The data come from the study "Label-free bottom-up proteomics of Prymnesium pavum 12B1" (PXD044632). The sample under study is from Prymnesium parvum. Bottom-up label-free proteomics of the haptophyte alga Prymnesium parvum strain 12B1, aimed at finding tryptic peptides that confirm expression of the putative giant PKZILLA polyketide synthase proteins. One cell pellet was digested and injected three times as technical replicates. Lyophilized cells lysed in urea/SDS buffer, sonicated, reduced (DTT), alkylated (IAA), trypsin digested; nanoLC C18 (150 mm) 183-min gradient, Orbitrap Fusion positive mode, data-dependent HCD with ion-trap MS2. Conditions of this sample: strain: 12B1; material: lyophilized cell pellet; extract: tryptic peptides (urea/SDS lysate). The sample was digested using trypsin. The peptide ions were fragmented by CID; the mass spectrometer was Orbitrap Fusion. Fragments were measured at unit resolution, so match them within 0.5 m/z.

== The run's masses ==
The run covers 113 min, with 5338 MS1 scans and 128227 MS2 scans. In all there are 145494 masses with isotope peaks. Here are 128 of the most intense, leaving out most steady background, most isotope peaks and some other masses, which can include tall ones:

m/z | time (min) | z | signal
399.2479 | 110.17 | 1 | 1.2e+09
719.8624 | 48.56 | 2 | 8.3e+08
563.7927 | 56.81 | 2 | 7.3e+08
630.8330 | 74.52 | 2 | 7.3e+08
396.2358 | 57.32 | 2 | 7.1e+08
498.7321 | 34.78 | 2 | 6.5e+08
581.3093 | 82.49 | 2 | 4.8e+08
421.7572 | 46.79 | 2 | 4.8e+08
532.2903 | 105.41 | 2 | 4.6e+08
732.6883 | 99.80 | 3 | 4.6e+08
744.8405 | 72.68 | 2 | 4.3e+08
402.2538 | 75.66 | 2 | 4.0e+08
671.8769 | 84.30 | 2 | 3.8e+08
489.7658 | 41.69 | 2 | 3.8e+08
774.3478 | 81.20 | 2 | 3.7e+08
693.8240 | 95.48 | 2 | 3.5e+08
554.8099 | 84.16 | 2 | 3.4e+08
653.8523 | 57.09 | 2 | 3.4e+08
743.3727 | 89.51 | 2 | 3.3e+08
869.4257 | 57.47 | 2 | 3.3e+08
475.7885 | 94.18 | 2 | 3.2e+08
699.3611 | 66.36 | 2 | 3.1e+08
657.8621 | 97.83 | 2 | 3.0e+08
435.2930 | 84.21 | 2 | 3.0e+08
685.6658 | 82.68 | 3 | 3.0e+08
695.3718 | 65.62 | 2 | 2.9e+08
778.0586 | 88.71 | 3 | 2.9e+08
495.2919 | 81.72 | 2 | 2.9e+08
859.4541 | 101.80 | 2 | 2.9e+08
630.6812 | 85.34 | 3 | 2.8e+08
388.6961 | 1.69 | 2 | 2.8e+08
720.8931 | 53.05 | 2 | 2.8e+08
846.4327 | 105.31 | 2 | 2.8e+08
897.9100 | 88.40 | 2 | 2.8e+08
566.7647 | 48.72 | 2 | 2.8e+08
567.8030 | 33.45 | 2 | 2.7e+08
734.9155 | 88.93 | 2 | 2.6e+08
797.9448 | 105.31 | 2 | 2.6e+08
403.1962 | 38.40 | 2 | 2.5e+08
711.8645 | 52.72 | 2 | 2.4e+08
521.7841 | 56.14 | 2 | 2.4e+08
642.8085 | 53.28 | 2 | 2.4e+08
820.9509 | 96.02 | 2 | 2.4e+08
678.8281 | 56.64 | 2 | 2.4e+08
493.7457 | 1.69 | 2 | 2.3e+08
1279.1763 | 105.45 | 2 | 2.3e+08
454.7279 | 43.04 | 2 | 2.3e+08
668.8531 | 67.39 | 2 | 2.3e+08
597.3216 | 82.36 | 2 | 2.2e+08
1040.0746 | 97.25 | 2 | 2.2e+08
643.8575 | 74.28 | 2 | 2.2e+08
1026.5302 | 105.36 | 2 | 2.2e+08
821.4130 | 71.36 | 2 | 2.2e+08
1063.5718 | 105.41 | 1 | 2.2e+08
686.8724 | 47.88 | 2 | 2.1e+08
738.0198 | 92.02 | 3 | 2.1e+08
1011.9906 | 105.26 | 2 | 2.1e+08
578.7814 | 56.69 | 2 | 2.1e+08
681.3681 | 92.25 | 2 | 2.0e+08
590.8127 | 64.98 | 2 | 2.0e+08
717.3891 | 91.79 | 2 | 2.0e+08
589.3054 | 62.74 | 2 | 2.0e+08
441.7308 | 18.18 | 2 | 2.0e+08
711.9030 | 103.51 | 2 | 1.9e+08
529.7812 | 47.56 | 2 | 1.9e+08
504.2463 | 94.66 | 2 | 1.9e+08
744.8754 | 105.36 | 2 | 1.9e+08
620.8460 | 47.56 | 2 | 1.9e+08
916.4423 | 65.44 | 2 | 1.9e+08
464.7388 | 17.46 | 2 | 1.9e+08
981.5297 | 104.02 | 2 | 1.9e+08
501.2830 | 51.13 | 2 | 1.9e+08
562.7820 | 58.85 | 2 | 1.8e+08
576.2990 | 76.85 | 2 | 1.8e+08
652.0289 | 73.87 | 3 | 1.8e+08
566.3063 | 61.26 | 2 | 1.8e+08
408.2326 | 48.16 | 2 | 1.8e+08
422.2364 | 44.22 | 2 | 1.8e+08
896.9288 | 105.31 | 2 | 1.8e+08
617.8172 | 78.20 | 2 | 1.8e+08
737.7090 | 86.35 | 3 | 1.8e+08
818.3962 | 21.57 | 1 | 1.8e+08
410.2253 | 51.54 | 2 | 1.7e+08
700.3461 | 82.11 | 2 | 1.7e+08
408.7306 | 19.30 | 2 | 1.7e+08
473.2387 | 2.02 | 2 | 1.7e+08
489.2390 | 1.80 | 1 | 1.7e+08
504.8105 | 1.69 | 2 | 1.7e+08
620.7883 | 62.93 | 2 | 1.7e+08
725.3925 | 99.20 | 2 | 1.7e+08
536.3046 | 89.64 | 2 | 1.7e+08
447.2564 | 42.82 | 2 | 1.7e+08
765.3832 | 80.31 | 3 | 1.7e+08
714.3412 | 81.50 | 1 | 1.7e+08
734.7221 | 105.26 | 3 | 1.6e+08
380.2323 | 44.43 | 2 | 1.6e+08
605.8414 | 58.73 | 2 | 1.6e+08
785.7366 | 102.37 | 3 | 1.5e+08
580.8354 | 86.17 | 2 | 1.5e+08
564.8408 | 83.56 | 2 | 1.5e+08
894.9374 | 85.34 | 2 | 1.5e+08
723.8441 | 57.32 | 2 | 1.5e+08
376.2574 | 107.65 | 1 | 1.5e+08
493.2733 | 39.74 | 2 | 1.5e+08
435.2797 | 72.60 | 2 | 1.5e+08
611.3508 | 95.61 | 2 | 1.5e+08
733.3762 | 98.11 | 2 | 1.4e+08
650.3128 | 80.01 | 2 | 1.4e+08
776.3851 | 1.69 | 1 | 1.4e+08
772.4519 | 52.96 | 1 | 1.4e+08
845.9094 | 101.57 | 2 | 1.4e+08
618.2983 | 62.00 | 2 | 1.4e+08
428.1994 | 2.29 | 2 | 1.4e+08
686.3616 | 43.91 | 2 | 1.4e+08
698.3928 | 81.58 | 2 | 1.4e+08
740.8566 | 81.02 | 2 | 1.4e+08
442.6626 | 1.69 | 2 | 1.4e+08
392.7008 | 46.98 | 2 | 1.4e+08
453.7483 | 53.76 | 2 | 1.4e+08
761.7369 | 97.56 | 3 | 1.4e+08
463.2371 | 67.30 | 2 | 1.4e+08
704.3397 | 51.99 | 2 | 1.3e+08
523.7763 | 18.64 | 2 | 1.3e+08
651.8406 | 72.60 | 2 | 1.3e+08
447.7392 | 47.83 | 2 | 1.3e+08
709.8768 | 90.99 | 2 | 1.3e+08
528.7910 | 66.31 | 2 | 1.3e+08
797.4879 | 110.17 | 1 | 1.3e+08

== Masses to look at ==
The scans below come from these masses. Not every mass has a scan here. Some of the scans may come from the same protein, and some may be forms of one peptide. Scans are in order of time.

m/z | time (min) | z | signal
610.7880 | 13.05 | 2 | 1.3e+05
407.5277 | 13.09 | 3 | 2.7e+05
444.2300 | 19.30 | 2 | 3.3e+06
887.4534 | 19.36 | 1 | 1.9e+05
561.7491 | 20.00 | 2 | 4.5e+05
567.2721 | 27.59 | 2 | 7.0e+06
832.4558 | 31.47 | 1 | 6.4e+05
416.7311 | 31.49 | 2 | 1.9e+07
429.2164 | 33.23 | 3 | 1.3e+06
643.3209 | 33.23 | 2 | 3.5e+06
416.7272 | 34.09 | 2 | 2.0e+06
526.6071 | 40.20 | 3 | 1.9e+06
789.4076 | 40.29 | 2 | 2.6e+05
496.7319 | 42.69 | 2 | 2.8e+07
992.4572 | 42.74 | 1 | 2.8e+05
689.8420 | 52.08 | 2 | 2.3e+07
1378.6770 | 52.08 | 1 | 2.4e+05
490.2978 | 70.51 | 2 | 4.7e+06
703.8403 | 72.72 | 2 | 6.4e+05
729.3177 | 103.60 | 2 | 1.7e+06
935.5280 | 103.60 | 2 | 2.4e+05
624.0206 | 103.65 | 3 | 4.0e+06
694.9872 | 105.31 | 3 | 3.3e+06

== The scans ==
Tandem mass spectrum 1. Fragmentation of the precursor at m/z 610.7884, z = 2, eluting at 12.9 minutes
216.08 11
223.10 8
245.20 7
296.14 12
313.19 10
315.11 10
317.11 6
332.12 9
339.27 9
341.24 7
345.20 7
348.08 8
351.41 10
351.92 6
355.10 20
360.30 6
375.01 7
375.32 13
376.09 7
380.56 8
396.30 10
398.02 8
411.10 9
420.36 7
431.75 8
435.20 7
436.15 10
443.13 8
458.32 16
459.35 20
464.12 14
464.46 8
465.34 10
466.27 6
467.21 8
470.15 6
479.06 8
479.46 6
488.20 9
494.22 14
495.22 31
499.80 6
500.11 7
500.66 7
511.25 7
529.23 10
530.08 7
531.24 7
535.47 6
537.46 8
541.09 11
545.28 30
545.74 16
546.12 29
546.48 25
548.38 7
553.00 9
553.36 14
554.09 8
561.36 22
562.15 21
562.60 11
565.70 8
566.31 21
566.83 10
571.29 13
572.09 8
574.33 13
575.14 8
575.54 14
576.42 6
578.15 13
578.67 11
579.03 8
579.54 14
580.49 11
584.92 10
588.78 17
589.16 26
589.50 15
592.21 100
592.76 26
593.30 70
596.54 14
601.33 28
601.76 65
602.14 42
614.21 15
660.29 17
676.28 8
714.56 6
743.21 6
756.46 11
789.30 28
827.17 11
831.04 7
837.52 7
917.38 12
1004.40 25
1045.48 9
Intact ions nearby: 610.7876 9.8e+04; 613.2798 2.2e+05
Assignment: DTSKEDAVAER
Confidence: 99%
Protein: Uncharacterized protein (AB1Y20_004032, A0AB34J8I4)
Fragment assignments:
375.32 y3
459.35 y8++ or b9++
545.28 y5
553.36 y10++
561.36 b5
601.76 prec-H2O++
660.29 y6
676.28 b6
789.30 y7
917.38 y8 or b9
1004.40 y9

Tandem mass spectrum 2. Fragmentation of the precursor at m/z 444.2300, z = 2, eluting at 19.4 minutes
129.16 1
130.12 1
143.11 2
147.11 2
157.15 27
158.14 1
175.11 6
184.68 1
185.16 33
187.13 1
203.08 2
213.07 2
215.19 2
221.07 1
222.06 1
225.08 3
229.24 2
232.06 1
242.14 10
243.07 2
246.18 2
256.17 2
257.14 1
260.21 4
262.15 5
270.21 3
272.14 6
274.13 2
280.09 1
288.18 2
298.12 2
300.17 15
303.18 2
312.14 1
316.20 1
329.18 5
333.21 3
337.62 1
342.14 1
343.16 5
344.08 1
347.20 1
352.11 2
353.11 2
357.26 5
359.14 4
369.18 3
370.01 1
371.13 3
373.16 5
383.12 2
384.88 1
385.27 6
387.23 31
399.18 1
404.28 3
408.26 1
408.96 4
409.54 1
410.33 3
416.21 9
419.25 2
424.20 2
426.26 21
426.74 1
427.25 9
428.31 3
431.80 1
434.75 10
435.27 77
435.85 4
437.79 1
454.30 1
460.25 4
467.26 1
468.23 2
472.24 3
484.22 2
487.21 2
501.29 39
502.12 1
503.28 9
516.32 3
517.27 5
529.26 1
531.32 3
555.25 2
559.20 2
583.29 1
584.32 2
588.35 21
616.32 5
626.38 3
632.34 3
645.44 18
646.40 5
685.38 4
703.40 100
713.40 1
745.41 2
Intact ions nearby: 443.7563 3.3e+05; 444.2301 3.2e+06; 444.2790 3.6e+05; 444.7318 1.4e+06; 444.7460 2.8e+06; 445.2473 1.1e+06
Assignment: ALDSPAASR
Confidence: 99%
Protein: Phospholipase B-like (AB1Y20_003905, A0AB34J7W7)
Fragment assignments:
157.15 a2 or y1-H2O
175.11 y1
185.16 b2
242.14 y5-H2O++
262.15 y2
272.14 a3
300.17 b3
333.21 y3
369.18 b4-H2O
387.23 b4
404.28 y4
435.27 prec-H2O++
501.29 y5
502.12 y5 isotope
588.35 y6
626.38 b7
703.40 y7

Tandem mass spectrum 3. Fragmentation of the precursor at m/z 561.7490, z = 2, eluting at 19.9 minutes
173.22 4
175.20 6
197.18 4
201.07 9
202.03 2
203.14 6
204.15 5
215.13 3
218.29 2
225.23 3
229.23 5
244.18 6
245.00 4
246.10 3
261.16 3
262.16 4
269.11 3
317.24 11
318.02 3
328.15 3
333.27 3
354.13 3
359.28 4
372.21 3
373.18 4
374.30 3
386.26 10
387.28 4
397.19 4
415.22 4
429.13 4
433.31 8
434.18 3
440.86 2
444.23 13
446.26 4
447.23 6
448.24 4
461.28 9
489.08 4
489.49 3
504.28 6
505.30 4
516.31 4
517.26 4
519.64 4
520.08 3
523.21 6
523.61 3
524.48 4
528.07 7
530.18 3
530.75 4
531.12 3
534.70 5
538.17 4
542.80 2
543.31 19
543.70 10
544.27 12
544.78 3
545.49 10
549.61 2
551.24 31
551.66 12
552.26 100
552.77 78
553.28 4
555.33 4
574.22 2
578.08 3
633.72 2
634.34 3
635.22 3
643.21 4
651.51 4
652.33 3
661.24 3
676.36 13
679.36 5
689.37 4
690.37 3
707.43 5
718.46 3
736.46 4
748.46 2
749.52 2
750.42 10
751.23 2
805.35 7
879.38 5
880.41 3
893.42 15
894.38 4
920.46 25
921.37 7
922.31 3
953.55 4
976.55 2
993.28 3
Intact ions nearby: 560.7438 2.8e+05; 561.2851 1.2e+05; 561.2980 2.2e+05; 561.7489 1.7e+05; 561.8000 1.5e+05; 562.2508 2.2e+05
Assignment: TTDEMTPAEK
Confidence: 98%
Protein: Uncharacterized protein (AB1Y20_004032, A0AB34J8I4)
Fragment assignments:
175.20 a2
203.14 b2
429.13 b4-H2O
444.23 y4
447.23 b4
552.26 prec-H2O++
661.24 b6-H2O
676.36 y6
679.36 b6
805.35 y7
920.46 y8
921.37 y8 isotope

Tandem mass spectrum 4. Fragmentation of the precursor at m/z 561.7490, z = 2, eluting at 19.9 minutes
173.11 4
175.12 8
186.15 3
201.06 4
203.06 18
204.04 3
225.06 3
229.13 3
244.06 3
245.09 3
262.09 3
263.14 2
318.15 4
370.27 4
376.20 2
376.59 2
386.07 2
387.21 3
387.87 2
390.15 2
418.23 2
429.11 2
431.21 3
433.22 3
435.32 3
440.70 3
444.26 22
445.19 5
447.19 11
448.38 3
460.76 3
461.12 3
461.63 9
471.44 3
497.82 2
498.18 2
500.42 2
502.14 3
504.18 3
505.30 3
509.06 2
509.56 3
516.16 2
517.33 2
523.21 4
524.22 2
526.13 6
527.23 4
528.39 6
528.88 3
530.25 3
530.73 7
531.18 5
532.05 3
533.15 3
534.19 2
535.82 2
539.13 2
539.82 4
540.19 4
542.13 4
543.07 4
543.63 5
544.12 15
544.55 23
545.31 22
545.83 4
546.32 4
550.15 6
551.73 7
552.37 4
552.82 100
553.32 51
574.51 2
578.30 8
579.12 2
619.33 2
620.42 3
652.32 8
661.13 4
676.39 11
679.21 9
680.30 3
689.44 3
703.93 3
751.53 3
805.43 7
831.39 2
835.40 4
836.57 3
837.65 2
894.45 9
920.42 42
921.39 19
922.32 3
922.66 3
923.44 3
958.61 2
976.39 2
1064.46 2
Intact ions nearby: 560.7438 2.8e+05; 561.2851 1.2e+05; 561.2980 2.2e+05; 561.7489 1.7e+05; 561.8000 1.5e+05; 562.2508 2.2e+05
Same precursor as scan 3 and at about the same time. Shared peaks include scan 3's b2, b4, b6, y4, y6, y7 and y8.
Assignment: TTDEMTPAEK
Confidence: 99%
Protein: Uncharacterized protein (AB1Y20_004032, A0AB34J8I4)
Fragment assignments:
175.12 a2
203.06 b2
318.15 b3
429.11 b4-H2O
444.26 y4
445.19 y4 isotope
447.19 b4
448.38 b4 isotope
545.31 y5
552.82 prec-H2O++
578.30 b5
579.12 b5 isotope
676.39 y6
679.21 b6
680.30 b6 isotope
805.43 y7
920.42 y8
921.39 y8 isotope
976.39 b9

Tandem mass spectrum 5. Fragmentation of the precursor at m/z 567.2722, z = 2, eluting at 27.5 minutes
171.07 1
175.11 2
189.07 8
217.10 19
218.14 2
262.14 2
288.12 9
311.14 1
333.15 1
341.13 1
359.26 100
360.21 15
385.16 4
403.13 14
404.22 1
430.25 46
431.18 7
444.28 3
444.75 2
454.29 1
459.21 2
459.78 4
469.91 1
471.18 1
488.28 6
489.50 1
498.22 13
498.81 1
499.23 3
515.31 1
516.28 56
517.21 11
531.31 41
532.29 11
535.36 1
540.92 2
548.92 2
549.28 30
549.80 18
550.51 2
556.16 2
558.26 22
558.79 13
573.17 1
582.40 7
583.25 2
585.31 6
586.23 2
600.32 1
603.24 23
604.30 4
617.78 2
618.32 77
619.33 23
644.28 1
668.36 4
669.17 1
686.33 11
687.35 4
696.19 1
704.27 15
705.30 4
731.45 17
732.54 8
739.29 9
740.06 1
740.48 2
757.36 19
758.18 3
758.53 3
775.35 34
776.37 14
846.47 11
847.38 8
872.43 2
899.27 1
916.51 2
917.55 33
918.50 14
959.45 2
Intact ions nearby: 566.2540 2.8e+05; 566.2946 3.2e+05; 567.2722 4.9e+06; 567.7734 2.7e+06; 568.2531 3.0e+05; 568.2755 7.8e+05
Assignment: SEADLSTAPSR
Confidence: 99%
Protein: Phospholipase B-like (AB1Y20_003905, A0AB34J7W7)
Fragment assignments:
189.07 a2
217.10 b2
262.14 y2
288.12 b3
359.26 y3
360.21 y3 isotope
385.16 b4-H2O
403.13 b4
404.22 b4 isotope
430.25 y4
431.18 y4 isotope
459.21 y9++
488.28 a5
498.22 b5-H2O
516.28 b5
517.21 b5 isotope
531.31 y5
532.29 y5 isotope
558.26 prec-H2O++
585.31 b6-H2O
586.23 b6-H2O isotope
603.24 b6
604.30 b6 isotope
618.32 y6
619.33 y6 isotope
686.33 b7-H2O
704.27 b7
705.30 b7 isotope
731.45 y7
732.54 y7 isotope
757.36 b8-H2O
758.18 b8-H2O isotope
775.35 b8
776.37 b8 isotope
846.47 y8
917.55 y9
918.50 y9 isotope
959.45 b10

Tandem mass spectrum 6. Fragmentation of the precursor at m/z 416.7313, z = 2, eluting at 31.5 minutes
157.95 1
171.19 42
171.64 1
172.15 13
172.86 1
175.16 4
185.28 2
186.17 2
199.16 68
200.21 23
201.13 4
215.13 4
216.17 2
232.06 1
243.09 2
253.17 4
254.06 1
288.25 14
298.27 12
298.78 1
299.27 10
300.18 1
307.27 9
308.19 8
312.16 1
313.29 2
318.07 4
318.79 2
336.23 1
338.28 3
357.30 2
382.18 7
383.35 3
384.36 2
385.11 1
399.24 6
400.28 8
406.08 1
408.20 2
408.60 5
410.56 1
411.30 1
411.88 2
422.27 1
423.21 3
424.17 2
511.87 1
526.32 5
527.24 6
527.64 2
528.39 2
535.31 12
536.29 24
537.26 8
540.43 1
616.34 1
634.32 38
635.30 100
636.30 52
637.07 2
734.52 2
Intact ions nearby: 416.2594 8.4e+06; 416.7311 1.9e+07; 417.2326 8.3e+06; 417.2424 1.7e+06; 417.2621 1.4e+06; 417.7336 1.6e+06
Assignment: VVVIDC[+57.0215]K
Confidence: 90%
Protein: 60S ribosomal protein L13a (AB1Y20_004092, A0AB34J6X0)
Fragment assignments:
171.19 a2
199.16 b2
298.27 b3
307.27 y2
526.32 b5
535.31 y4
634.32 y5

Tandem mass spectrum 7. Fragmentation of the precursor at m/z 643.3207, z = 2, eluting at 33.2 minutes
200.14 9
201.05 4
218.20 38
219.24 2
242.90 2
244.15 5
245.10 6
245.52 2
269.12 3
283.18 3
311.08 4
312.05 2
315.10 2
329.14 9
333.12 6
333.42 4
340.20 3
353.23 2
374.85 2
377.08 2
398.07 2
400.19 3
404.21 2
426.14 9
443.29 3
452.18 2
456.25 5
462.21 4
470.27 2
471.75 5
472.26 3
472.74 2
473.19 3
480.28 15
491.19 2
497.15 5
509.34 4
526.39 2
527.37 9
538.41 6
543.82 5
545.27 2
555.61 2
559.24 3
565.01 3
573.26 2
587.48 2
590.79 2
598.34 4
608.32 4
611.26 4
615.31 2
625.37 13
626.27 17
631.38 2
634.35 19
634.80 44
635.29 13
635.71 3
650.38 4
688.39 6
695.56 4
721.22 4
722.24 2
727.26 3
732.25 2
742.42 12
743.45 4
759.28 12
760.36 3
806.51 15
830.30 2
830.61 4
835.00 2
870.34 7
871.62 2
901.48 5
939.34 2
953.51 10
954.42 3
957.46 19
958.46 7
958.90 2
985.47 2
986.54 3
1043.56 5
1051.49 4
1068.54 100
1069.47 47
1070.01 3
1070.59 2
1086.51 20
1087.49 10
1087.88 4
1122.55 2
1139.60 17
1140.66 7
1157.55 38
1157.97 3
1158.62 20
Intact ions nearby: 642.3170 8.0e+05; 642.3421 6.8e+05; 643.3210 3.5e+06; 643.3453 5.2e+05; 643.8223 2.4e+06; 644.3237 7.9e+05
Assignment: KAESQVYFDAK
Confidence: 99%
Protein: 60S ribosomal protein L13a (AB1Y20_004092, A0AB34J6X0)
Fragment assignments:
200.14 b2
218.20 y2
329.14 b3
333.12 y3
480.28 y4
527.37 b5-NH3
625.37 b6-H2O or y5-H2O
626.27 y5-NH3 or b6-NH3
634.35 prec-H2O++
742.42 y6
743.45 y6 isotope
806.51 b7
953.51 b8
954.42 b8 isotope
957.46 y8
958.46 y8 isotope
1051.49 b9-NH3
1068.54 b9
1069.47 b9 isotope
1086.51 y9
1087.49 y9 isotope
1122.55 b10-NH3
1139.60 b10
1140.66 b10 isotope
1157.55 y10

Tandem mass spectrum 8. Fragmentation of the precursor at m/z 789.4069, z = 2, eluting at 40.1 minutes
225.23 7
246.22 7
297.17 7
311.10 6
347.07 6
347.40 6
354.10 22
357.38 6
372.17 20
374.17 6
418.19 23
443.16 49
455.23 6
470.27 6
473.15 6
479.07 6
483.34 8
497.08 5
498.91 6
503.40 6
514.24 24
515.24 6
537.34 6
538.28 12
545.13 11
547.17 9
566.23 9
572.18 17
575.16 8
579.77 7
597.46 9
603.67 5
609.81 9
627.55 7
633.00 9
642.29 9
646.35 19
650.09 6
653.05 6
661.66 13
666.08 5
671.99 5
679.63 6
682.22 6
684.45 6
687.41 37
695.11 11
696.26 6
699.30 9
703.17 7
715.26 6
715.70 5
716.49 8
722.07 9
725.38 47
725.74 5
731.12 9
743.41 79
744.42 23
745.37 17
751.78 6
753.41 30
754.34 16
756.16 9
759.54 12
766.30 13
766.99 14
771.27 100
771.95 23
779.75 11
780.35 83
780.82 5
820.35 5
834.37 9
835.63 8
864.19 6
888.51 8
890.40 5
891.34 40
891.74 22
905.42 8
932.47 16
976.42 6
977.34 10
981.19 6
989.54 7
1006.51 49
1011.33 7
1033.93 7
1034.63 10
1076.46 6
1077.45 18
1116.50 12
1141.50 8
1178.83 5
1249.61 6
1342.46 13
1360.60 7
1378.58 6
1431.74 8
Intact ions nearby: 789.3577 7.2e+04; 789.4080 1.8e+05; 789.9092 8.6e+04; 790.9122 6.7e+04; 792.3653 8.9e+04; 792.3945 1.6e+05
Assignment: AKEATADGPYAATLAK
Confidence: 99%
Protein: 60S ribosomal protein L13a (AB1Y20_004092, A0AB34J6X0)
Fragment assignments:
311.10 b3-H2O
372.17 a4
473.15 a5
483.34 b5-H2O
503.40 y5
538.28 b11++
572.18 b6
687.41 b7
780.35 prec-H2O++
834.37 y8
891.34 y9
976.42 a10
989.54 y10-NH3
1006.51 y10
1077.45 y11
1249.61 y13
1378.58 y14
1431.74 b15

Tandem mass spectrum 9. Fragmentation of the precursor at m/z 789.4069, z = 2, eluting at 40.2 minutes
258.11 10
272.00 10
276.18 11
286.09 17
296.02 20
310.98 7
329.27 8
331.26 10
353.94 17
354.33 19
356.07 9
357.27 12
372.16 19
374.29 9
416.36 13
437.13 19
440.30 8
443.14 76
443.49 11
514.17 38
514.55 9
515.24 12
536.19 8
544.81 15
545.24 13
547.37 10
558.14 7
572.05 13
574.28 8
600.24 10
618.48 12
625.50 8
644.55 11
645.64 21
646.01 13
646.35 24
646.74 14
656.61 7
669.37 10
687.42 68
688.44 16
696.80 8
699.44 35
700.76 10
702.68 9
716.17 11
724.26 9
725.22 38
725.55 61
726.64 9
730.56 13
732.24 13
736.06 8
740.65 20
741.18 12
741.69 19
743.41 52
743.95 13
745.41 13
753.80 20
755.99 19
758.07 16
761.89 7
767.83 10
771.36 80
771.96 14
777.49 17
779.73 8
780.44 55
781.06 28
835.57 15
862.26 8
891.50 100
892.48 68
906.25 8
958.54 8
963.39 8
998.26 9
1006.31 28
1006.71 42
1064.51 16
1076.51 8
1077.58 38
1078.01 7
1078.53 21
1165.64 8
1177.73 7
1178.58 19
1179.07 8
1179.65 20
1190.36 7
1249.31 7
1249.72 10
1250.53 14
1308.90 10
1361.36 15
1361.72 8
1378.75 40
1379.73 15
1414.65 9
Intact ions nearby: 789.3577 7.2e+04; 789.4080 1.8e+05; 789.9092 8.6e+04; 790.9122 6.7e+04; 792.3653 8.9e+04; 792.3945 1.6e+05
The same precursor as scan 8 and at about the same time. The peaks in common include that scan's b7, y9, y10, y11, y13 and y14.
Assignment: AKEATADGPYAATLAK
Confidence: 99%
Protein: 60S ribosomal protein L13a (AB1Y20_004092, A0AB34J6X0)
Fragment assignments:
329.27 b3
331.26 y3
625.50 y13++
669.37 b7-H2O
687.42 b7
688.44 b7 isotope
780.44 prec-H2O++
891.50 y9
892.48 y9 isotope
1006.71 y10
1077.58 y11
1178.58 y12
1249.72 y13
1361.72 y14-NH3
1378.75 y14
1379.73 y14 isotope

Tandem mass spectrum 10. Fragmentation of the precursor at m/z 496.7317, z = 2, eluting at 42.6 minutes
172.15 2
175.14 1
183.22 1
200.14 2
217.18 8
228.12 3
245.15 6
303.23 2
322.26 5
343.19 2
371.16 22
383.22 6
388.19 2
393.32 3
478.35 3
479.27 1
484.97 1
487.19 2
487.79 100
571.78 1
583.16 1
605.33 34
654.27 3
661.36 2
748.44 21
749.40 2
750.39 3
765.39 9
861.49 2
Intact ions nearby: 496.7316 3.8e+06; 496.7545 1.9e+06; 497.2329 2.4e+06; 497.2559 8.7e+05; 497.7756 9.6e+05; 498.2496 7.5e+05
Assignment: QVC[+57.0215]PDAFR
Confidence: 99%
Protein: 60S ribosomal protein L13a (AB1Y20_004092, A0AB34J6X0)
Fragment assignments:
175.14 y1
200.14 a2
228.12 b2
322.26 y2
371.16 b3-NH3
383.22 y6++
388.19 b3
393.32 y3
487.79 prec-H2O++
605.33 y5
654.27 b6-NH3
748.44 y6-NH3
749.40 y6-NH3 isotope
765.39 y6

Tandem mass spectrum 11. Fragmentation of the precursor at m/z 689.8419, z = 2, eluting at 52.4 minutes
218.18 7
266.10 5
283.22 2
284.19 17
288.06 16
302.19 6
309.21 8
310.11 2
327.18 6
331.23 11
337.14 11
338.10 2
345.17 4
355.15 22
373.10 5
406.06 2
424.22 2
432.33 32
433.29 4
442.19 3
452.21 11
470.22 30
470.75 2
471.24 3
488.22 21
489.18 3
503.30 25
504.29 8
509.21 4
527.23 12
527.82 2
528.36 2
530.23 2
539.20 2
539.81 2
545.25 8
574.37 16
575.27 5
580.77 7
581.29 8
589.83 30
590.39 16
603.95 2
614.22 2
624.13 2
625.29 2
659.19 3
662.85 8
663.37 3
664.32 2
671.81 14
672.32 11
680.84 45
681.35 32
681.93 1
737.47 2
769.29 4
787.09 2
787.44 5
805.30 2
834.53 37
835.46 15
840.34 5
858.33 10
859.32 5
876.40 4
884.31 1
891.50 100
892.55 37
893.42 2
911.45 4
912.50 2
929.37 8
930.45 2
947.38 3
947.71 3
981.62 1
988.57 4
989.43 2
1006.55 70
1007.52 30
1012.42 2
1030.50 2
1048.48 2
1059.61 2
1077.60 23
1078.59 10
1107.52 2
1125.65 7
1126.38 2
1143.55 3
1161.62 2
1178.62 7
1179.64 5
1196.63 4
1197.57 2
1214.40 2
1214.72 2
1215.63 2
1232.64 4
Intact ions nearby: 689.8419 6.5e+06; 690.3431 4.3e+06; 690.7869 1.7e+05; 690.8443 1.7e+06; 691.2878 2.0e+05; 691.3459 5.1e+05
Compared with scan 8, this peptide measures about 199.13 Da lighter. Recurring here: scan 8's y5, y8, y9, y10 and y11. Shifted by that mass: scan 8's b6 to 373.10 (b4 here), b7 to 488.22 (b5 here).
Assignment: EATADGPYAATLAK
Confidence: 99%
Protein: 60S ribosomal protein L13a (AB1Y20_004092, A0AB34J6X0)
Fragment assignments:
218.18 y2
284.19 b3-H2O
302.19 b3
331.23 y3
345.17 a4
355.15 b4-H2O
373.10 b4
432.33 y4
433.29 y4 isotope
470.22 b5-H2O
488.22 b5
489.18 b5 isotope
503.30 y5
504.29 y5 isotope
527.23 b6-H2O
545.25 b6
574.37 y6
575.27 y6 isotope
589.83 y12++
680.84 prec-H2O++
737.47 y7
787.44 b8-H2O
805.30 b8
834.53 y8
835.46 y8 isotope
858.33 b9-H2O
859.32 b9-H2O isotope
876.40 b9
891.50 y9
892.55 y9 isotope
929.37 b10-H2O
930.45 b10-H2O isotope
947.38 b10
988.57 y10-H2O
1006.55 y10
1007.52 y10 isotope
1030.50 b11-H2O
1048.48 b11
1077.60 y11
1078.59 y11 isotope
1143.55 b12-H2O
1178.62 y12
1179.64 y12 isotope

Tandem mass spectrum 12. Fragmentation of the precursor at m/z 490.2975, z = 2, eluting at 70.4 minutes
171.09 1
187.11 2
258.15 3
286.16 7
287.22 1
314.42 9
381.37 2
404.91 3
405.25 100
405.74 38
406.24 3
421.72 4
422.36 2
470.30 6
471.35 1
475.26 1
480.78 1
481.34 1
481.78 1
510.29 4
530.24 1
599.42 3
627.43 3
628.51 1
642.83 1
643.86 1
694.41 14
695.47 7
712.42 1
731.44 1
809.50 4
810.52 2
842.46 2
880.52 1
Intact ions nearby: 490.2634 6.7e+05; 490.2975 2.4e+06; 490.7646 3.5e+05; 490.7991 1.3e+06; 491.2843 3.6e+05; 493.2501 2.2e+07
Assignment: GLPLEPVVR
Confidence: 99%
Protein: Phospholipase B-like (AB1Y20_003905, A0AB34J7W7)
Fragment assignments:
405.25 y7++
470.30 y4
471.35 y4 isotope
510.29 b5
599.42 y5
694.41 y6-H2O
809.50 y7
810.52 y7 isotope

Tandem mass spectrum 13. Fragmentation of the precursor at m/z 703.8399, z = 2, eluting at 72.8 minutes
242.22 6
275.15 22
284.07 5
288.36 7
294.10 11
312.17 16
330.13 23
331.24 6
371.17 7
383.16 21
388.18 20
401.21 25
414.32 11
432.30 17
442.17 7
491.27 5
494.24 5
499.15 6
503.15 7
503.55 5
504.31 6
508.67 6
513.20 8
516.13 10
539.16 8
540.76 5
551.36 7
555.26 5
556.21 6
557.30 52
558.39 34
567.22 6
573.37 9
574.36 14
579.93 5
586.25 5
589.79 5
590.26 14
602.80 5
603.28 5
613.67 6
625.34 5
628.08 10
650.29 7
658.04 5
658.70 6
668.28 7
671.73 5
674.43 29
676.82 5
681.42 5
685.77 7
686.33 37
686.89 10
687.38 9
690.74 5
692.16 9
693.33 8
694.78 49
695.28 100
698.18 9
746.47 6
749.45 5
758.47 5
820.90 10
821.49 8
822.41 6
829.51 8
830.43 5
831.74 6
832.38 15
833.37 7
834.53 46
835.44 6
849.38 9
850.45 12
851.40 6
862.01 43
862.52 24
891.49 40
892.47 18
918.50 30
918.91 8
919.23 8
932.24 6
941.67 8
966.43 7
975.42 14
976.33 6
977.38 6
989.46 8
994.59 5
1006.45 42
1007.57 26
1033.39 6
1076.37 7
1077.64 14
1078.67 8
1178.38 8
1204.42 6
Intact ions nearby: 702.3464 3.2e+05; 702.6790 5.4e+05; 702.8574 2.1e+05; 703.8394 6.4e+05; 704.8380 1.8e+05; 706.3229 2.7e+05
Compared with scan 11, this peptide measures about 28.00 Da heavier. Shared peaks include scan 11's y3, y4, y6, y8, y9, y10, y11 and y12++. Shifted by that mass: scan 11's b3 to 330.13, b4 to 401.21, b5 to 516.13, b6 to 573.37, b8 to 833.37.
Assignment: [+27.9949]-EATADGPYAATLAK
Confidence: 85%
Protein: 60S ribosomal protein L13a (AB1Y20_004092, A0AB34J6X0)
Fragment assignments:
312.17 b3-H2O
330.13 b3
331.24 y3
383.16 b4-H2O
401.21 b4
414.32 y4-H2O
432.30 y4
516.13 b5
555.26 b6-H2O
557.30 y6-NH3
573.37 b6
574.36 y6
589.79 y12++
625.34 y13++
695.28 prec-H2O++
833.37 b8
834.53 y8
835.44 y8 isotope
891.49 y9
892.47 y9 isotope
975.42 b10
976.33 b10 isotope
989.46 y10-NH3
1006.45 y10
1007.57 y10 isotope
1076.37 b11
1077.64 y11
1078.67 y11 isotope

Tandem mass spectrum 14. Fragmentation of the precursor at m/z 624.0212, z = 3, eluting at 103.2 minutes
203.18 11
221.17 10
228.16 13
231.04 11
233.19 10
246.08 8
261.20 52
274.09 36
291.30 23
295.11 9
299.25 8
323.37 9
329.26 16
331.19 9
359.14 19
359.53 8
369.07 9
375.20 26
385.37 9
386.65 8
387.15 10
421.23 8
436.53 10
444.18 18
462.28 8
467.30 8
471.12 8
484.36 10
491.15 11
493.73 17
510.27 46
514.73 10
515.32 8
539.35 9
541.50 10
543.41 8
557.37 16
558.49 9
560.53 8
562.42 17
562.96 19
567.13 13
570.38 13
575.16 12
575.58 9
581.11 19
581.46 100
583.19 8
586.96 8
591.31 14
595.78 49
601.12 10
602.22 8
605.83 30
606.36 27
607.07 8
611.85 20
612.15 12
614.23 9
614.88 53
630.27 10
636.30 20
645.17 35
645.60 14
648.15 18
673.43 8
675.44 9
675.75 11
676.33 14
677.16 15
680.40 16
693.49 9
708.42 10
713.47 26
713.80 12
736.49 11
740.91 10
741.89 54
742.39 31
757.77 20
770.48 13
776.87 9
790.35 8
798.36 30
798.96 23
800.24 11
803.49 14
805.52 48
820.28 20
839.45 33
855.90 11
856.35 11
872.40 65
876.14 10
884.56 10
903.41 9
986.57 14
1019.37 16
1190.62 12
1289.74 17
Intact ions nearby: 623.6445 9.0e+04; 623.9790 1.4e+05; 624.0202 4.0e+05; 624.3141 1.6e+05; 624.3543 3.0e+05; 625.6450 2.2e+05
Assignment: LFEEARPLSFVPPIVR
Confidence: 99%
Protein: Phospholipase B-like (AB1Y20_003905, A0AB34J7W7)
Fragment assignments:
233.19 a2
261.20 b2
274.09 y2
387.15 y3
467.30 y4-NH3
484.36 y4
562.96 y10++
581.46 y5
586.96 b10-H2O++
595.78 b10++
645.17 b11++
676.33 y12++
680.40 y6
740.91 y13++
742.39 b13++
798.96 b14++
805.52 y14++
839.45 b15-H2O++
1190.62 b10
1289.74 b11

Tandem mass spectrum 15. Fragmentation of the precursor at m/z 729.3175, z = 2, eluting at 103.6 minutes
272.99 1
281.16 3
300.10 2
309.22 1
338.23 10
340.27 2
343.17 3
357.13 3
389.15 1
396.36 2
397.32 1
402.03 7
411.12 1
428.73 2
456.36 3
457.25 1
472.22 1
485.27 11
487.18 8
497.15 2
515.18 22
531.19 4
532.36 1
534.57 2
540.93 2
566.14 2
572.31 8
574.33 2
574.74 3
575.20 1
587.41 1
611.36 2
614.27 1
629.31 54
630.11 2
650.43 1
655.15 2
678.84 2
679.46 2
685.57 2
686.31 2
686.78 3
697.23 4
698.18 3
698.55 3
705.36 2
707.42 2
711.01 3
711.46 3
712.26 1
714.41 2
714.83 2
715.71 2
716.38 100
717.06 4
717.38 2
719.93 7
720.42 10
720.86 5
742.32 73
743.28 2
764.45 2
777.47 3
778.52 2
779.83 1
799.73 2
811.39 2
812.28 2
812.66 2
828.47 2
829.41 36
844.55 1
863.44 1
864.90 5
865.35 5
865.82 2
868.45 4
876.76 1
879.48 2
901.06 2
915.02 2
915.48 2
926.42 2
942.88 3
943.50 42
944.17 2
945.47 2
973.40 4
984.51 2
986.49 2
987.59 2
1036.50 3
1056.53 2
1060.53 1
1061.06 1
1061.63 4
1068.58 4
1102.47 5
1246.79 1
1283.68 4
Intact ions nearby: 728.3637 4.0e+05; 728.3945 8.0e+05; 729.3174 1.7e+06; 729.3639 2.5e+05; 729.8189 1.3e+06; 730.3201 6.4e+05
Assignment: C[+39.9949]EEINISGSFYR
Confidence: 75%
Protein: 60S ribosomal protein L13a (AB1Y20_004092, A0AB34J6X0), if the peptide is right
Fragment assignments:
338.23 y2
402.03 b3
485.27 y3
487.18 a4
497.15 b4-H2O
515.18 b4
572.31 y4
629.31 y5
716.38 y6
720.42 prec-H2O++
742.32 b6
743.28 b6 isotope
829.41 y7
868.45 b8-H2O
943.50 y8
973.40 b9
1056.53 y9
1102.47 b10-H2O
1283.68 b11

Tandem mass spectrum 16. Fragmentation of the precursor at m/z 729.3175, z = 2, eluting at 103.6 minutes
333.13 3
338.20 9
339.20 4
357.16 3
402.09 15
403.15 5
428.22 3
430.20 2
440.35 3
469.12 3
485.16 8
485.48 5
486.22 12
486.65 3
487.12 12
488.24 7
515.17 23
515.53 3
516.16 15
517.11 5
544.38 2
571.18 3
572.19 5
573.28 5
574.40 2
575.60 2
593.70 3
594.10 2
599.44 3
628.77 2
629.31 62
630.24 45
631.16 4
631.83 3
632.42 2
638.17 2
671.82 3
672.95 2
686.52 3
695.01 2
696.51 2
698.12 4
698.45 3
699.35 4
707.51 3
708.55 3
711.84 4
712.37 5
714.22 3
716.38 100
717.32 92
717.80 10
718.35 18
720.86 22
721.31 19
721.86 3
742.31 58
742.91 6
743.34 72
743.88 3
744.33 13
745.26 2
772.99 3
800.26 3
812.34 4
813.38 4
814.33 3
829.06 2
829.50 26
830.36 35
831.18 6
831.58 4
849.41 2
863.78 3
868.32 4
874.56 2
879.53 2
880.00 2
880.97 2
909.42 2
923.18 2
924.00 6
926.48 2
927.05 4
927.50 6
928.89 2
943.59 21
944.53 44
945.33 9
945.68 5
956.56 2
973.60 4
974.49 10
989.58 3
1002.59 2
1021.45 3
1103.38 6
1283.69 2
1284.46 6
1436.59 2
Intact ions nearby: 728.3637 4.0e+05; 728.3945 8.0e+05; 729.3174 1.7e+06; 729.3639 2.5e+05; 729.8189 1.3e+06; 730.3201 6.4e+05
Assignment: C[+39.9949]EEINISGSFYR
Confidence: 70%
Protein: 60S ribosomal protein L13a (AB1Y20_004092, A0AB34J6X0), if the peptide is right
Fragment assignments:
338.20 y2
402.09 b3
403.15 b3 isotope
485.16 y3
515.17 b4
629.31 y5
699.35 y6-NH3
716.38 y6
742.31 b6
829.50 y7
868.32 b8-H2O
926.48 y8-NH3
943.59 y8
1103.38 b10-NH3
1283.69 b11

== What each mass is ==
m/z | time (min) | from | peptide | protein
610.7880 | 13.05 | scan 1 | DTSKEDAVAER | Uncharacterized protein (A0AB34J8I4)
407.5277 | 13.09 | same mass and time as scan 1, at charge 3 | DTSKEDAVAER | Uncharacterized protein (A0AB34J8I4)
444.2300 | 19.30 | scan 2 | ALDSPAASR | Phospholipase B-like (A0AB34J7W7)
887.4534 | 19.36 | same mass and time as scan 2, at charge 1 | ALDSPAASR | Phospholipase B-like (A0AB34J7W7)
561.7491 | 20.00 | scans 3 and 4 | TTDEMTPAEK | Uncharacterized protein (A0AB34J8I4)
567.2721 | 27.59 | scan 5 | SEADLSTAPSR | Phospholipase B-like (A0AB34J7W7)
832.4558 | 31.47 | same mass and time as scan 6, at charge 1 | VVVIDC[+57.0215]K | 60S ribosomal protein L13a (A0AB34J6X0)
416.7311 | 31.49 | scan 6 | VVVIDC[+57.0215]K | 60S ribosomal protein L13a (A0AB34J6X0)
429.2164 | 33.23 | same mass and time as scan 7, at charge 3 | KAESQVYFDAK | 60S ribosomal protein L13a (A0AB34J6X0)
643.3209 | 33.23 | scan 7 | KAESQVYFDAK | 60S ribosomal protein L13a (A0AB34J6X0)
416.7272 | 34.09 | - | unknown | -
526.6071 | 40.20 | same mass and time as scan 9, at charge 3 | AKEATADGPYAATLAK | 60S ribosomal protein L13a (A0AB34J6X0)
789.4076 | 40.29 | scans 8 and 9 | AKEATADGPYAATLAK | 60S ribosomal protein L13a (A0AB34J6X0)
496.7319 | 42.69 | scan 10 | QVC[+57.0215]PDAFR | 60S ribosomal protein L13a (A0AB34J6X0)
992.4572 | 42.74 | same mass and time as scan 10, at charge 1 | QVC[+57.0215]PDAFR | 60S ribosomal protein L13a (A0AB34J6X0)
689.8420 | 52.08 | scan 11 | EATADGPYAATLAK | 60S ribosomal protein L13a (A0AB34J6X0)
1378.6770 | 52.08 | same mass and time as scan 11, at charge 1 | EATADGPYAATLAK | 60S ribosomal protein L13a (A0AB34J6X0)
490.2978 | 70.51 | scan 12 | GLPLEPVVR | Phospholipase B-like (A0AB34J7W7)
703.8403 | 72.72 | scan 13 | [+27.9949]-EATADGPYAATLAK | 60S ribosomal protein L13a (A0AB34J6X0)
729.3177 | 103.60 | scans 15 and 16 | C[+39.9949]EEINISGSFYR (uncertain) | 60S ribosomal protein L13a (A0AB34J6X0), if the peptide is right
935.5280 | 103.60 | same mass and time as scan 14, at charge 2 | LFEEARPLSFVPPIVR | Phospholipase B-like (A0AB34J7W7)
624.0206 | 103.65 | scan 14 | LFEEARPLSFVPPIVR | Phospholipase B-like (A0AB34J7W7)
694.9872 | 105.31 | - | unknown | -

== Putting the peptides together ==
- Scans 1, 3 and 4: 2 peptides of Uncharacterized protein (AB1Y20_004032, A0AB34J8I4). These scans cover residues 39-49 and 82-91 of its 157 residues.
- Scans 2, 5, 12 and 14: 4 peptides of Phospholipase B-like (AB1Y20_003905, A0AB34J7W7). These scans cover residues 37-52, 142-150, 166-174 and 413-423 of its 592 residues.
- Scans 6, 7, 8, 9, 10, 11 and 13: 5 peptides of 60S ribosomal protein L13a (AB1Y20_004092, A0AB34J6X0). These scans cover residues 5-11, 117-124, 160-170 and 180-195 of its 198 residues. Scans 15 and 16 may belong here too.